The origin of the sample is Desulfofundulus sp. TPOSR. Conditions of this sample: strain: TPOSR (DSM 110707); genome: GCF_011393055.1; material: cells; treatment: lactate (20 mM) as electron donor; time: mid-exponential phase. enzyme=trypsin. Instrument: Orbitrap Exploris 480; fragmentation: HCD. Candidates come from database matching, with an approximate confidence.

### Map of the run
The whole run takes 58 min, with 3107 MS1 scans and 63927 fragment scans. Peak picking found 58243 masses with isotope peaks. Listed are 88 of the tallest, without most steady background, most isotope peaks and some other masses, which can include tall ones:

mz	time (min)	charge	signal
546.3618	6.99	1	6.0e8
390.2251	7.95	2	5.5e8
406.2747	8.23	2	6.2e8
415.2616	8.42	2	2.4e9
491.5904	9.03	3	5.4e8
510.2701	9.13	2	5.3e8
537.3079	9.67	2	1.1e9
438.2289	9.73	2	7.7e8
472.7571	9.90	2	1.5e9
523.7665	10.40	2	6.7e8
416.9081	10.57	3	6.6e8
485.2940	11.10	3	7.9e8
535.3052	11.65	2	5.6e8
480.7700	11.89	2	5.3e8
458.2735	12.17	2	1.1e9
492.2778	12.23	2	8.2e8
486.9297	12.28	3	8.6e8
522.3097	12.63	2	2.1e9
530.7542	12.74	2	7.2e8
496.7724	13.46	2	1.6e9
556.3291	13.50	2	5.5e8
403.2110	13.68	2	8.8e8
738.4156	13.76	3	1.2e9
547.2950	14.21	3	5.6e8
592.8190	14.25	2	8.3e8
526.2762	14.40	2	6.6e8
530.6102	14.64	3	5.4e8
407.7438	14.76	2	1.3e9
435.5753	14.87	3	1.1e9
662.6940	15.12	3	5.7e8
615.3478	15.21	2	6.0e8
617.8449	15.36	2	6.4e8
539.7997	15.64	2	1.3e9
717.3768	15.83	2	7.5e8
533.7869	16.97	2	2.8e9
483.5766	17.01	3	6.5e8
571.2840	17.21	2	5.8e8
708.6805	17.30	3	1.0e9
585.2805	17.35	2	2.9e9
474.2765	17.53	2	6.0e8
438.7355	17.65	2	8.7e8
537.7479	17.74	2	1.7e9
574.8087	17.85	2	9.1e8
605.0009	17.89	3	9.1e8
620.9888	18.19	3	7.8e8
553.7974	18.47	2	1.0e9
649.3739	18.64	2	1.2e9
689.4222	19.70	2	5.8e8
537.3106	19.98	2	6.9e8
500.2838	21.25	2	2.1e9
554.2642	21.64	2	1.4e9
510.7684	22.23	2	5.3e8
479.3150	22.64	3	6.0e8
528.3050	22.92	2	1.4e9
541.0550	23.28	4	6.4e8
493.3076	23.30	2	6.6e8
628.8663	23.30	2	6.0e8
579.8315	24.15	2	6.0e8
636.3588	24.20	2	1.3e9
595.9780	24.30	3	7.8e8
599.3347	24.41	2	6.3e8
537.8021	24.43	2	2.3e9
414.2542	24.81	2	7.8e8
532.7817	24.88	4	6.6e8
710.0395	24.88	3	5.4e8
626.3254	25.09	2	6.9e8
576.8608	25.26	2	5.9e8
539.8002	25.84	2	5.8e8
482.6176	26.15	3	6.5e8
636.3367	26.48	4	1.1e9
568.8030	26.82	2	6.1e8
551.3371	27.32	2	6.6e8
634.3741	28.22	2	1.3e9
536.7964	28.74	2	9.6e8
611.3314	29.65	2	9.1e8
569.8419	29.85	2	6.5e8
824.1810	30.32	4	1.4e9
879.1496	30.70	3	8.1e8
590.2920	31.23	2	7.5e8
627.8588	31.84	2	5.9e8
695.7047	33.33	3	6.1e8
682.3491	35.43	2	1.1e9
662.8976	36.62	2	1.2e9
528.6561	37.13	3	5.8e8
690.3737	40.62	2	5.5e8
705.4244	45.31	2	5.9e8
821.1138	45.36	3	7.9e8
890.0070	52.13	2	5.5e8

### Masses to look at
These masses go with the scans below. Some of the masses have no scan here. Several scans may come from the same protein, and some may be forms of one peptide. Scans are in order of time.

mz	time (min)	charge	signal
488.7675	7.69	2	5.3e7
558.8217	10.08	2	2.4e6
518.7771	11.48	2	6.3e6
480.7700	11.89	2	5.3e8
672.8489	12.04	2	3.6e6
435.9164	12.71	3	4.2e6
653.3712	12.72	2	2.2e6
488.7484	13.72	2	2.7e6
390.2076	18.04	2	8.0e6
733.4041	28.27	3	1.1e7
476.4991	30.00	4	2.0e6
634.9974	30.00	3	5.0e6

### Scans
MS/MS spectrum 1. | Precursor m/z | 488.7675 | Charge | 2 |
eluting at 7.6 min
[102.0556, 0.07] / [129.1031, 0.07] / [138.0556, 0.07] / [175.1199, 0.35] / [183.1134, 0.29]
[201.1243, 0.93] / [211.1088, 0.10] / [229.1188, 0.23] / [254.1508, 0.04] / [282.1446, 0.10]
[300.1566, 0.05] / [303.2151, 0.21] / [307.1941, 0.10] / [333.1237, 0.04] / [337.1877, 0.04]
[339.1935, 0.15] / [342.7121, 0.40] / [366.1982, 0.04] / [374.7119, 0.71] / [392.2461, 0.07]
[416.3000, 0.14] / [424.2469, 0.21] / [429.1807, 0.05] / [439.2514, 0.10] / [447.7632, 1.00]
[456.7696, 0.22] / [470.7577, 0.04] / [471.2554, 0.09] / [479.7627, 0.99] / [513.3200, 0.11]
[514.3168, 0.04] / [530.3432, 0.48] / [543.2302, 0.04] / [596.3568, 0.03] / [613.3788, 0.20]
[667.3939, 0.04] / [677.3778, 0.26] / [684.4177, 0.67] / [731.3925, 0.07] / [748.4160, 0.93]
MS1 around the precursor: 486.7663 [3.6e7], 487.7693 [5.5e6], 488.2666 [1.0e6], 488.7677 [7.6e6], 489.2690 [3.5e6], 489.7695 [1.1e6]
Annotation:
175.1199  y(1) +R
303.2151  y(2) +K
416.3000  y(3) +I
530.3432  y(4) +N
677.3778  y(5) +M(+15.99)
339.1935  y(5)++
748.4160  y(6) +A
374.7119  y(6)++
424.2469  y(7)++ +V
229.1188  b(2) +EV
300.1566  b(3) +A
513.3200  y(4)-NH3
613.3788  y(5)-CH4SO
307.1941  y(5)-CH4SO++
684.4177  y(6)-CH4SO
731.3925  y(6)-NH3
342.7121  y(6)-CH4SO++
366.1982  y(6)-NH3++
392.2461  y(7)-CH4SO++
211.1088  b(2)-H2O
282.1446  b(3)-H2O
429.1807  b(4)-H2O
543.2302  b(5)-H2O
102.0556  a(1)
201.1243  a(2)
456.7696  precursor-CH4SO++
479.7627  precursor-H2O++
333.1237  AM(+15.99)N internal
Match: EVAM(+15.99)NIKR
Probability correct: 0.99
Protein: Small ribosomal subunit protein uS13 (rpsM, A0A1M6GA40, Desulfofundulus thermosubterraneus)

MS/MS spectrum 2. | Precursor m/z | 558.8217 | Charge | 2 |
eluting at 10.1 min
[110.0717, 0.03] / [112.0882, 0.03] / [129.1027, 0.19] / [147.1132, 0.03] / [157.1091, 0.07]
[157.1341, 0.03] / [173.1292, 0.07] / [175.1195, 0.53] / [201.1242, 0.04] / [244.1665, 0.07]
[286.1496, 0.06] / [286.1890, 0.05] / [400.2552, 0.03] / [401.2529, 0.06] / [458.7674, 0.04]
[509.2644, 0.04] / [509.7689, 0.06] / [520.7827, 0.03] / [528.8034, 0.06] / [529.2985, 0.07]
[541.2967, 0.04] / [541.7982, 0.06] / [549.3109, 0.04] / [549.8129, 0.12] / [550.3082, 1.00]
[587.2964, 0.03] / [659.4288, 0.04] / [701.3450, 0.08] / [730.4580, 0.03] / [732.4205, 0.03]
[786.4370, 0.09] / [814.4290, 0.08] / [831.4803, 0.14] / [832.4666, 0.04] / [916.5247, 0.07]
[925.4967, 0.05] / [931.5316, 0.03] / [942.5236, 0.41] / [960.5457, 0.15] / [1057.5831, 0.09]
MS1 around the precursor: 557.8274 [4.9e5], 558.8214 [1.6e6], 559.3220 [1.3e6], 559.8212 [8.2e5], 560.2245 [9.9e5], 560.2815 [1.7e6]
Annotation:
175.1195  y(1) +R
732.4205  y(6)
831.4803  y(7) +V
960.5457  y(8) +E
286.1496  b(2) +RE
587.2964  b(5) +VAM
701.3450  b(6) +N
814.4290  b(7) +I
942.5236  b(8) +K
157.1091  y(1)-H2O
286.1890  y(2)-NH3
925.4967  b(8)-NH3
786.4370  a(7)
549.8129  precursor-H2O++
550.3082  precursor-NH3++
112.0882  immonium R-NH3
Match: REVAMNIKR
Probability correct: 0.99
Protein: Small ribosomal subunit protein uS13 (rpsM, A0A1M6GA40, Desulfofundulus thermosubterraneus)

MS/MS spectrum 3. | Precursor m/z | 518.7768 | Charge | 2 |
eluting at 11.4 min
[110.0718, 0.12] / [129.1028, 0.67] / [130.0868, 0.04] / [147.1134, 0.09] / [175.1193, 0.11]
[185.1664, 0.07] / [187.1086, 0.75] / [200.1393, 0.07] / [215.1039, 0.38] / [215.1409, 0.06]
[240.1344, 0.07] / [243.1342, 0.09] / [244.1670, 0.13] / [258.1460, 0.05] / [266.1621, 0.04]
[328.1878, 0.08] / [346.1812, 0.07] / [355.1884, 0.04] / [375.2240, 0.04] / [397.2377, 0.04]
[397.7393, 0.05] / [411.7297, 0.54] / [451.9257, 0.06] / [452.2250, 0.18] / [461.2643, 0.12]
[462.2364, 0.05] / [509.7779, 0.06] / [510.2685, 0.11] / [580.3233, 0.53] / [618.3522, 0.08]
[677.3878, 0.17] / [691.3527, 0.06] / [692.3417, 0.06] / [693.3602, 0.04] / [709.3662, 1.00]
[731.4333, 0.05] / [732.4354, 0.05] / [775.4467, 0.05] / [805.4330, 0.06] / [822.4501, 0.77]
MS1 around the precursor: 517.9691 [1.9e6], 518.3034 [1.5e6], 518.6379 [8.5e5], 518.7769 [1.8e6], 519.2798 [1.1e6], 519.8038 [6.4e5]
Annotation:
175.1193  y(1) +R
452.2250  y(3) +NY
580.3233  y(4) +K
709.3662  y(5) +E
355.1884  y(5)++
822.4501  y(6) +I
411.7297  y(6)++
461.2643  y(7)++ +V
215.1039  b(2) +DV
328.1878  b(3) +I
691.3527  y(5)-H2O
692.3417  y(5)-NH3
346.1812  y(5)-H2O++
187.1086  a(2)
509.7779  precursor-H2O++
510.2685  precursor-NH3++
215.1409  IE-CO internal
240.1344  EK-H2O internal
243.1342  IE internal
258.1460  EK internal
Match: DVIEKNYR
Probability correct: 0.99
Protein: Small ribosomal subunit protein uS13 (rpsM, A0A1M6GA40, Desulfofundulus thermosubterraneus)

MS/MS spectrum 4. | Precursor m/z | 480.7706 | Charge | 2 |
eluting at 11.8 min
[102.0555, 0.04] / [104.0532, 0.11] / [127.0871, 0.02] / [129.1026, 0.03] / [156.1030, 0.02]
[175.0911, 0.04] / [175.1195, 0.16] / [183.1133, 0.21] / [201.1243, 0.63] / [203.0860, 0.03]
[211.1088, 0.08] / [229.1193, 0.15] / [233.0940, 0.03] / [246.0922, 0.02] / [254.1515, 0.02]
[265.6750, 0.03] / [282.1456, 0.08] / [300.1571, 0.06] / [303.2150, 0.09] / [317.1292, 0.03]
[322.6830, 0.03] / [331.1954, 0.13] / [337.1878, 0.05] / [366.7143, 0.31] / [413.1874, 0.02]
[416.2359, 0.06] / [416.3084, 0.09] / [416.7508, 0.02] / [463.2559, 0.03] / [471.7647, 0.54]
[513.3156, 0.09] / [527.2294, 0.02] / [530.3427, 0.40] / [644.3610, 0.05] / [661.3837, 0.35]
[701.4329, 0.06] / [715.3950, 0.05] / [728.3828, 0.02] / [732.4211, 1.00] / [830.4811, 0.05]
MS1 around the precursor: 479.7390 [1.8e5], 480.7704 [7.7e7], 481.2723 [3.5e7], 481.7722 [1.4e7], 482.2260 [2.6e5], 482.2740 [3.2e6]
Relative to scan 1, the neutral mass is about 15.99 Da lighter. Shared peaks include that scan's b(2), b(3), y(1), y(2) and y(4). Moved by the same mass, divided by the ion's charge: that scan's y(5) to 661.3837, y(5)++ to 331.1954, y(6) to 732.4211, y(6)++ to 366.7143.
Annotation:
175.1195  y(1) +R
303.2150  y(2) +K
530.3427  y(4) +NI
265.6750  y(4)++
661.3837  y(5) +M
331.1954  y(5)++
732.4211  y(6) +A
366.7143  y(6)++
229.1193  b(2) +EV
300.1571  b(3) +A
513.3156  y(4)-NH3
644.3610  y(5)-NH3
322.6830  y(5)-NH3++
715.3950  y(6)-NH3
211.1088  b(2)-H2O
282.1456  b(3)-H2O
413.1874  b(4)-H2O
527.2294  b(5)-H2O
102.0555  a(1)
201.1243  a(2)
471.7647  precursor-H2O++
175.0911  AM-CO internal
203.0860  AM internal
246.0922  MN internal
317.1292  AMN internal
104.0532  immonium M
Match: EVAMNIKR
Probability correct: 0.98
Protein: Small ribosomal subunit protein uS13 (rpsM, A0A1M6GA40, Desulfofundulus thermosubterraneus)

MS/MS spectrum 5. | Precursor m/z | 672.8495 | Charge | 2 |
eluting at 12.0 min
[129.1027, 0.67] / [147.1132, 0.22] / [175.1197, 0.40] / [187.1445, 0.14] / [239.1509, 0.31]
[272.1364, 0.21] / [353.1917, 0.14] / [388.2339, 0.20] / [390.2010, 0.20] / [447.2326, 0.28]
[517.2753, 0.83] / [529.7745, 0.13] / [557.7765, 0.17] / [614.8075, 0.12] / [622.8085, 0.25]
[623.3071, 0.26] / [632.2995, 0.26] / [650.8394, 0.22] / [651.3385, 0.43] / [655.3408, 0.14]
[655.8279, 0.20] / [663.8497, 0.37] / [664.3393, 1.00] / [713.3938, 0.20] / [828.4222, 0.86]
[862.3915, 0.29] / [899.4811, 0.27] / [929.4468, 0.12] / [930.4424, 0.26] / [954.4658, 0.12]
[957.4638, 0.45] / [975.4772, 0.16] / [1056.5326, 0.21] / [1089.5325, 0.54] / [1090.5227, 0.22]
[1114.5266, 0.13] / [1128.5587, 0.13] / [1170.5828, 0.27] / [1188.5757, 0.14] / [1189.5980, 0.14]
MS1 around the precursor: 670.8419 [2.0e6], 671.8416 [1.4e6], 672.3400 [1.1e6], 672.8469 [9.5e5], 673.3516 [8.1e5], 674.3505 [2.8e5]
Annotation:
175.1197  y(1) +R
388.2339  y(3) +VN
517.2753  y(4) +E
632.2995  y(5) +D
862.3915  y(7) +TE
975.4772  y(8) +L
1089.5325  y(9) +N
623.3071  y(10)++ +R
713.3938  b(6)
828.4222  b(7) +D
957.4638  b(8) +E
1056.5326  b(9) +V
1170.5828  b(10) +N
272.1364  y(2)-NH3
614.8075  y(10)-NH3++
239.1509  b(2)-NH3
353.1917  b(3)-NH3
663.8497  precursor-H2O++
664.3393  precursor-NH3++
Match: VRNLTEDEVNR
Probability correct: 0.99
Protein: Small ribosomal subunit protein uS13 (rpsM, A0A1M6GA40, Desulfofundulus thermosubterraneus)

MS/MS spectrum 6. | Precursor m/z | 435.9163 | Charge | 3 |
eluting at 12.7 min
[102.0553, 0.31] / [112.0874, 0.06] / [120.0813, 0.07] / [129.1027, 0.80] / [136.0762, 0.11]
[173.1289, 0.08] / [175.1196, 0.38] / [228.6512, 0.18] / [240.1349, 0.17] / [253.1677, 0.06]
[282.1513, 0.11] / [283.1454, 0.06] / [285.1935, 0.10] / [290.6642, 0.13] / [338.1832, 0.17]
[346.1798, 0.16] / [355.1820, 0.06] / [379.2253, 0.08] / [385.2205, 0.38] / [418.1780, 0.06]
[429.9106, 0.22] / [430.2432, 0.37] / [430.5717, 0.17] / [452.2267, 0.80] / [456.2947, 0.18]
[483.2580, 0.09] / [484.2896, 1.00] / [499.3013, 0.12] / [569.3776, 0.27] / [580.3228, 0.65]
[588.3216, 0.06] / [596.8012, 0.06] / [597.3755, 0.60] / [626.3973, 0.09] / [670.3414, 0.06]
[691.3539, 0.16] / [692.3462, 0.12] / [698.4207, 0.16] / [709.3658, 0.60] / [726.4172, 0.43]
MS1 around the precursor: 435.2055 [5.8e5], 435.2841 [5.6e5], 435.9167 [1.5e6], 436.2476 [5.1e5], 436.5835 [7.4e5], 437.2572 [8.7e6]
Relative to scan 3, the neutral mass is about 269.19 Da heavier. The peaks in common include scan 3's y(1), y(3), y(4), y(5) and y(5)++. Moved by the same mass: that scan's b(2) to 484.2896 (b(4) here), b(3) to 597.3755 (b(5) here).
Annotation:
175.1196  y(1) +R
338.1832  y(2) +Y
452.2267  y(3) +N
580.3228  y(4) +K
290.6642  y(4)++
709.3658  y(5) +E
355.1820  y(5)++
385.2205  b(3) +LRD
484.2896  b(4) +V
597.3755  b(5) +I
726.4172  b(6) +E
282.1513  y(4)-NH3++
691.3539  y(5)-H2O
346.1798  y(5)-H2O++
253.1677  b(2)-NH3
456.2947  a(4)
569.3776  a(5)
698.4207  a(6)
429.9106  precursor-H2O+++
430.2432  precursor-NH3+++
102.0553  immonium E
112.0874  immonium R-NH3
136.0762  immonium Y
Match: LRDVIEKNYR
Probability correct: 0.99
Protein: Small ribosomal subunit protein uS13 (rpsM, A0A1M6GA40, Desulfofundulus thermosubterraneus)

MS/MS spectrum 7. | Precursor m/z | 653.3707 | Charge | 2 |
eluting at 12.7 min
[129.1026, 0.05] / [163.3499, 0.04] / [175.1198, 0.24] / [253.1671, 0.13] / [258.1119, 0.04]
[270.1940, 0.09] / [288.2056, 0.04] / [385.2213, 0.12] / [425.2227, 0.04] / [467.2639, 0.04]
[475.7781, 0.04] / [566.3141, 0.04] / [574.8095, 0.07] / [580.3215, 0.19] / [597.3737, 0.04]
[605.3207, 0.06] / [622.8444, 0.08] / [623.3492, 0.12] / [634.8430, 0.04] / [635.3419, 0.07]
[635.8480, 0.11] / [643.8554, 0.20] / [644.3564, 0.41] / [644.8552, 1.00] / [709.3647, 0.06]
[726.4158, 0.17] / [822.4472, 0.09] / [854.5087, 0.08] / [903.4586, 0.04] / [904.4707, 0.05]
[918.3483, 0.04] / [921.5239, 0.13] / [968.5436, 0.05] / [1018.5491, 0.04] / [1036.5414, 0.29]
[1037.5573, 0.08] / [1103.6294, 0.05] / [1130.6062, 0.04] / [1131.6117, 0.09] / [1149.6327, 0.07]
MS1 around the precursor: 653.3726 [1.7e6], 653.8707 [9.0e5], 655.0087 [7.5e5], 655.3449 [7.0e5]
The same neutral mass as scan 6, at another charge and at about the same time. The peaks in common include that scan's b(3), b(5), b(6), y(1), y(4) and y(5).
Annotation:
175.1198  y(1) +R
580.3215  y(4) +KNY
709.3647  y(5) +E
822.4472  y(6) +I
921.5239  y(7) +V
1036.5414  y(8) +D
270.1940  b(2) +LR
385.2213  b(3) +D
597.3737  b(5) +VI
726.4158  b(6) +E
854.5087  b(7) +K
968.5436  b(8) +N
1131.6117  b(9) +Y
566.3141  b(9)++
1018.5491  y(8)-H2O
253.1671  b(2)-NH3
467.2639  b(4)-NH3
475.7781  b(8)-H2O++
1103.6294  a(9)
644.3564  precursor-H2O++
644.8552  precursor-NH3++
Match: LRDVIEKNYR
Probability correct: 0.99
Protein: Small ribosomal subunit protein uS13 (rpsM, A0A1M6GA40, Desulfofundulus thermosubterraneus)

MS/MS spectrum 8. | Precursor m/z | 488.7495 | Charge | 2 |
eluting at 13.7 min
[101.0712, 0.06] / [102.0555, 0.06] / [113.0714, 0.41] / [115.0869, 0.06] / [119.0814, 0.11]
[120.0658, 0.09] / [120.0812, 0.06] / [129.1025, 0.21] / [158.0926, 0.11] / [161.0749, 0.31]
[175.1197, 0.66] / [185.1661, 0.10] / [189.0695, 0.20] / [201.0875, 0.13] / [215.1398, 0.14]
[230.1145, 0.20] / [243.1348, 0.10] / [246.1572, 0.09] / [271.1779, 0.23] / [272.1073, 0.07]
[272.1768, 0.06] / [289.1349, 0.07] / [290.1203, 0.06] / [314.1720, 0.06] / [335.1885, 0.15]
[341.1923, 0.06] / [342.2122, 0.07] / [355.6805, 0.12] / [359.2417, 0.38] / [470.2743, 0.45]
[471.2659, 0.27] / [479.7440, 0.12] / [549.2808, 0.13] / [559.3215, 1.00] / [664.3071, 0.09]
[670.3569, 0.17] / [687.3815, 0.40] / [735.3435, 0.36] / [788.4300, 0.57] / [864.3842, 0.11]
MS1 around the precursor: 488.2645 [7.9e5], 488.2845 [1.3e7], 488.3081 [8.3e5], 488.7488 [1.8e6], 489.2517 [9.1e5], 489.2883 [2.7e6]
Annotation:
175.1197  y(1) +R
246.1572  y(2) +A
359.2417  y(3) +L
559.3215  y(5) +AE
687.3815  y(6) +Q
788.4300  y(7) +T
189.0695  b(2) +GM
290.1203  b(3) +T
158.0926  y(1)-NH3
342.2122  y(3)-NH3
470.2743  y(4)-H2O
670.3569  y(6)-NH3
335.1885  y(6)-H2O++
272.1073  b(3)-H2O
161.0749  a(2)
479.7440  precursor-H2O++
201.0875  AE internal
215.1398  EL-CO internal
230.1145  TQ internal
243.1348  EL internal
314.1720  AEL internal
101.0712  immonium Q
102.0555  immonium E
Match: GMTQAELAR
Probability correct: 0.99
Protein: Helix-turn-helix (SAMN02745219_02261, A0A1M6IBQ7, Desulfofundulus thermosubterraneus)

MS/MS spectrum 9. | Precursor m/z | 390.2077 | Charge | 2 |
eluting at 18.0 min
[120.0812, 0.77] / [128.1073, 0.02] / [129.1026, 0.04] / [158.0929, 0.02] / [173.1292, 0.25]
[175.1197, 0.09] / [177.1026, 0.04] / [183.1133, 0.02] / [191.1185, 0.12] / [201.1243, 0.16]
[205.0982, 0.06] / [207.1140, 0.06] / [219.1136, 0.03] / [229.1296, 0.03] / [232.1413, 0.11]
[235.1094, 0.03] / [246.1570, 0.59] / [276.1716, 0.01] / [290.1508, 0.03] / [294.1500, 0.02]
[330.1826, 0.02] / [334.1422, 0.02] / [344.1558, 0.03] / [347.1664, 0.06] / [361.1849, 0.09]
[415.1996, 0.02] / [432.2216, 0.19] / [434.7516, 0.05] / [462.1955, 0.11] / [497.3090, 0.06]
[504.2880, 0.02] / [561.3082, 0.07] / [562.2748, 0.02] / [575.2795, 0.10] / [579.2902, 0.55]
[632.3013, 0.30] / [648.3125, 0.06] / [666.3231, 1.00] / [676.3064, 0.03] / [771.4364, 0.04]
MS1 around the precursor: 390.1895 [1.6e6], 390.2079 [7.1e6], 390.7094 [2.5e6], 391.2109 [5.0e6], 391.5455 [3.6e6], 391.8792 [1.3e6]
Annotation:
175.1197  y(1) +R
246.1570  y(2) +A
361.1849  y(3) +D
432.2216  y(4) +A
579.2902  y(5) +F
290.1508  y(5)++
666.3231  y(6) +S
201.1243  b(2) +IS
158.0929  y(1)-NH3
229.1296  y(2)-NH3
344.1558  y(3)-NH3
415.1996  y(4)-NH3
648.3125  y(6)-H2O
183.1133  b(2)-H2O
330.1826  b(3)-H2O
173.1292  a(2)
191.1185  FA-CO internal
207.1140  SF-CO internal
219.1136  FA internal
235.1094  SF internal
334.1422  FAD internal
120.0812  immonium F
Match: ISFADAR
Probability correct: 0.99
Protein: DUF3866 domain-containing protein (SAMN02745219_02234, A0A1M6I7I0, Desulfofundulus thermosubterraneus)
Apparently also in the isolation window: FGLDDGR [z=2] - b(2) 205.0982, y(2) 232.1413, y(3) 347.1664, y(4) 462.1955, y(5) 575.2795, y(6) 632.3013

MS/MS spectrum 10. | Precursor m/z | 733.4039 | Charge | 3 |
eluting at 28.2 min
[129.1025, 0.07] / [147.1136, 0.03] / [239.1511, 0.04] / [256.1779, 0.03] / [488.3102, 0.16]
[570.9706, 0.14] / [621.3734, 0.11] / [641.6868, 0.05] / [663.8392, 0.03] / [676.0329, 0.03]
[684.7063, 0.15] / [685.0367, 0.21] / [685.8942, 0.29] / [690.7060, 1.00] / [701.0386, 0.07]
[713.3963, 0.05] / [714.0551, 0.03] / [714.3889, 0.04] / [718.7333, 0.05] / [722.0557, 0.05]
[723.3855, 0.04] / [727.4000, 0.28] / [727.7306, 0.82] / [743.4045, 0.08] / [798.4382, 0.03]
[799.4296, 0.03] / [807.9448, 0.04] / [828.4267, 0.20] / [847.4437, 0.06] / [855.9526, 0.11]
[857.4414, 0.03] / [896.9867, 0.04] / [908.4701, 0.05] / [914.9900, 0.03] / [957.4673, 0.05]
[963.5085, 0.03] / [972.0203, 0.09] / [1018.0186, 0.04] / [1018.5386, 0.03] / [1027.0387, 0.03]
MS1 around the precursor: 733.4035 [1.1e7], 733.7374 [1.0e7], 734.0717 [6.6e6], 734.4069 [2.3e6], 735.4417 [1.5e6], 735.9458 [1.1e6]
Against scan 5, the neutral mass is about 853.51 Da heavier. Recurring here: that scan's b(6), b(7) and b(8).
Annotation:
147.1136  y(1) +K
488.3102  y(4) +VIE
621.3734  y(10)++
685.8942  y(11)++ +E
743.4045  y(12)++ +D
914.9900  y(15)++ +LTE
972.0203  y(16)++ +N
256.1779  b(2) +VR
713.3963  b(6)
828.4267  b(7) +D
957.4673  b(8) +E
663.8392  b(11)++ +VNR
798.4382  b(13)++ +LR
855.9526  b(14)++ +D
129.1025  y(1)-H2O
963.5085  y(16)-NH3++
239.1511  b(2)-NH3
847.4437  b(14)-NH3++
727.4000  precursor-H2O+++
727.7306  precursor-NH3+++
Match: VRNLTEDEVNRLRDVIEK
Probability correct: 0.99
Protein: Small ribosomal subunit protein uS13 (rpsM, A0A1M6GA40, Desulfofundulus thermosubterraneus)

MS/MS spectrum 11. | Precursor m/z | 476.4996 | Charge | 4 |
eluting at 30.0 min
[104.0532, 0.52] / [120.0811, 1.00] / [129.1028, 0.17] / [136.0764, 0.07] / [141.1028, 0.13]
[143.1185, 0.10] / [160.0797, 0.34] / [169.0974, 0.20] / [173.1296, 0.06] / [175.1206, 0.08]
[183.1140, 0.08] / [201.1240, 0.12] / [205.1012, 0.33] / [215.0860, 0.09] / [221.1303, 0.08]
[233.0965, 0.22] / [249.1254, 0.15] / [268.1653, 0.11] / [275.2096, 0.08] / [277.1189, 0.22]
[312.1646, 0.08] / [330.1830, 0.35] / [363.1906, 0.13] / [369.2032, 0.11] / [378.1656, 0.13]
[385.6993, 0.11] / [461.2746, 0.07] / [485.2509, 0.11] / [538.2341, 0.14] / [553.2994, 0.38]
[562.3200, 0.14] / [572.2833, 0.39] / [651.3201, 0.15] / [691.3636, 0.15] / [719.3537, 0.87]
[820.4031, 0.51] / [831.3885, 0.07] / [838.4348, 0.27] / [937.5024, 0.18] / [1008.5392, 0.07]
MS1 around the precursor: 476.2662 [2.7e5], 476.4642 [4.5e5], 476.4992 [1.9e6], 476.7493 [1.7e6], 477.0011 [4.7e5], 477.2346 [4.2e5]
Annotation:
275.2096  y(2) +KK
461.2746  y(4) +GE
562.3200  y(5) +T
691.3636  y(6) +E
838.4348  y(7) +F
937.5024  y(8) +V
1008.5392  y(9) +A
553.2994  y(10)++ +P
369.2032  y(10)+++
538.2341  b(4)
651.3201  b(5) +I
129.1028  y(1)-H2O
268.1653  PAV internal
378.1656  FET internal
104.0532  immonium M
120.0811  immonium F
136.0764  immonium Y
Match: MDKYIFPAVFETGEKK
Probability correct: 0.99
Protein: Predicted nuclease of the RNAse H fold, HicB family (SAMN02745219_03308, A0A1M6M2X9, Desulfofundulus thermosubterraneus)

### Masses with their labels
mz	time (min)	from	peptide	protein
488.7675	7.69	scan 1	EVAM(+15.99)NIKR	rpsM
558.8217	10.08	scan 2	REVAMNIKR	rpsM
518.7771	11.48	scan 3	DVIEKNYR	rpsM
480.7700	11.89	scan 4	EVAMNIKR	rpsM
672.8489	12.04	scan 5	VRNLTEDEVNR	rpsM
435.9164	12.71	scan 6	LRDVIEKNYR	rpsM
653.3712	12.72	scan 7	LRDVIEKNYR	rpsM
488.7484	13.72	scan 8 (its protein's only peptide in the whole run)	GMTQAELAR	Helix-turn-helix (A0A1M6IBQ7) (rests on one peptide)
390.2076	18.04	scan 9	ISFADAR	DUF3866 domain-containing protein (A0A1M6I7I0)
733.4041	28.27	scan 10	VRNLTEDEVNRLRDVIEK	rpsM
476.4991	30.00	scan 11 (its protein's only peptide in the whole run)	MDKYIFPAVFETGEKK	Predicted nuclease of the RNAse H fold, HicB family (A0A1M6M2X9) (rests on one peptide)
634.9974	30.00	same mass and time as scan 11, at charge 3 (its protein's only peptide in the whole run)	MDKYIFPAVFETGEKK	Predicted nuclease of the RNAse H fold, HicB family (A0A1M6M2X9) (rests on one peptide)

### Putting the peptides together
- Scans 1, 2, 3, 4, 5, 6, 7 and 10: 6 peptides of Small ribosomal subunit protein uS13 (rpsM, A0A1M6GA40, Desulfofundulus thermosubterraneus). These scans cover residues 45-65 and 72-80 of its 123 residues.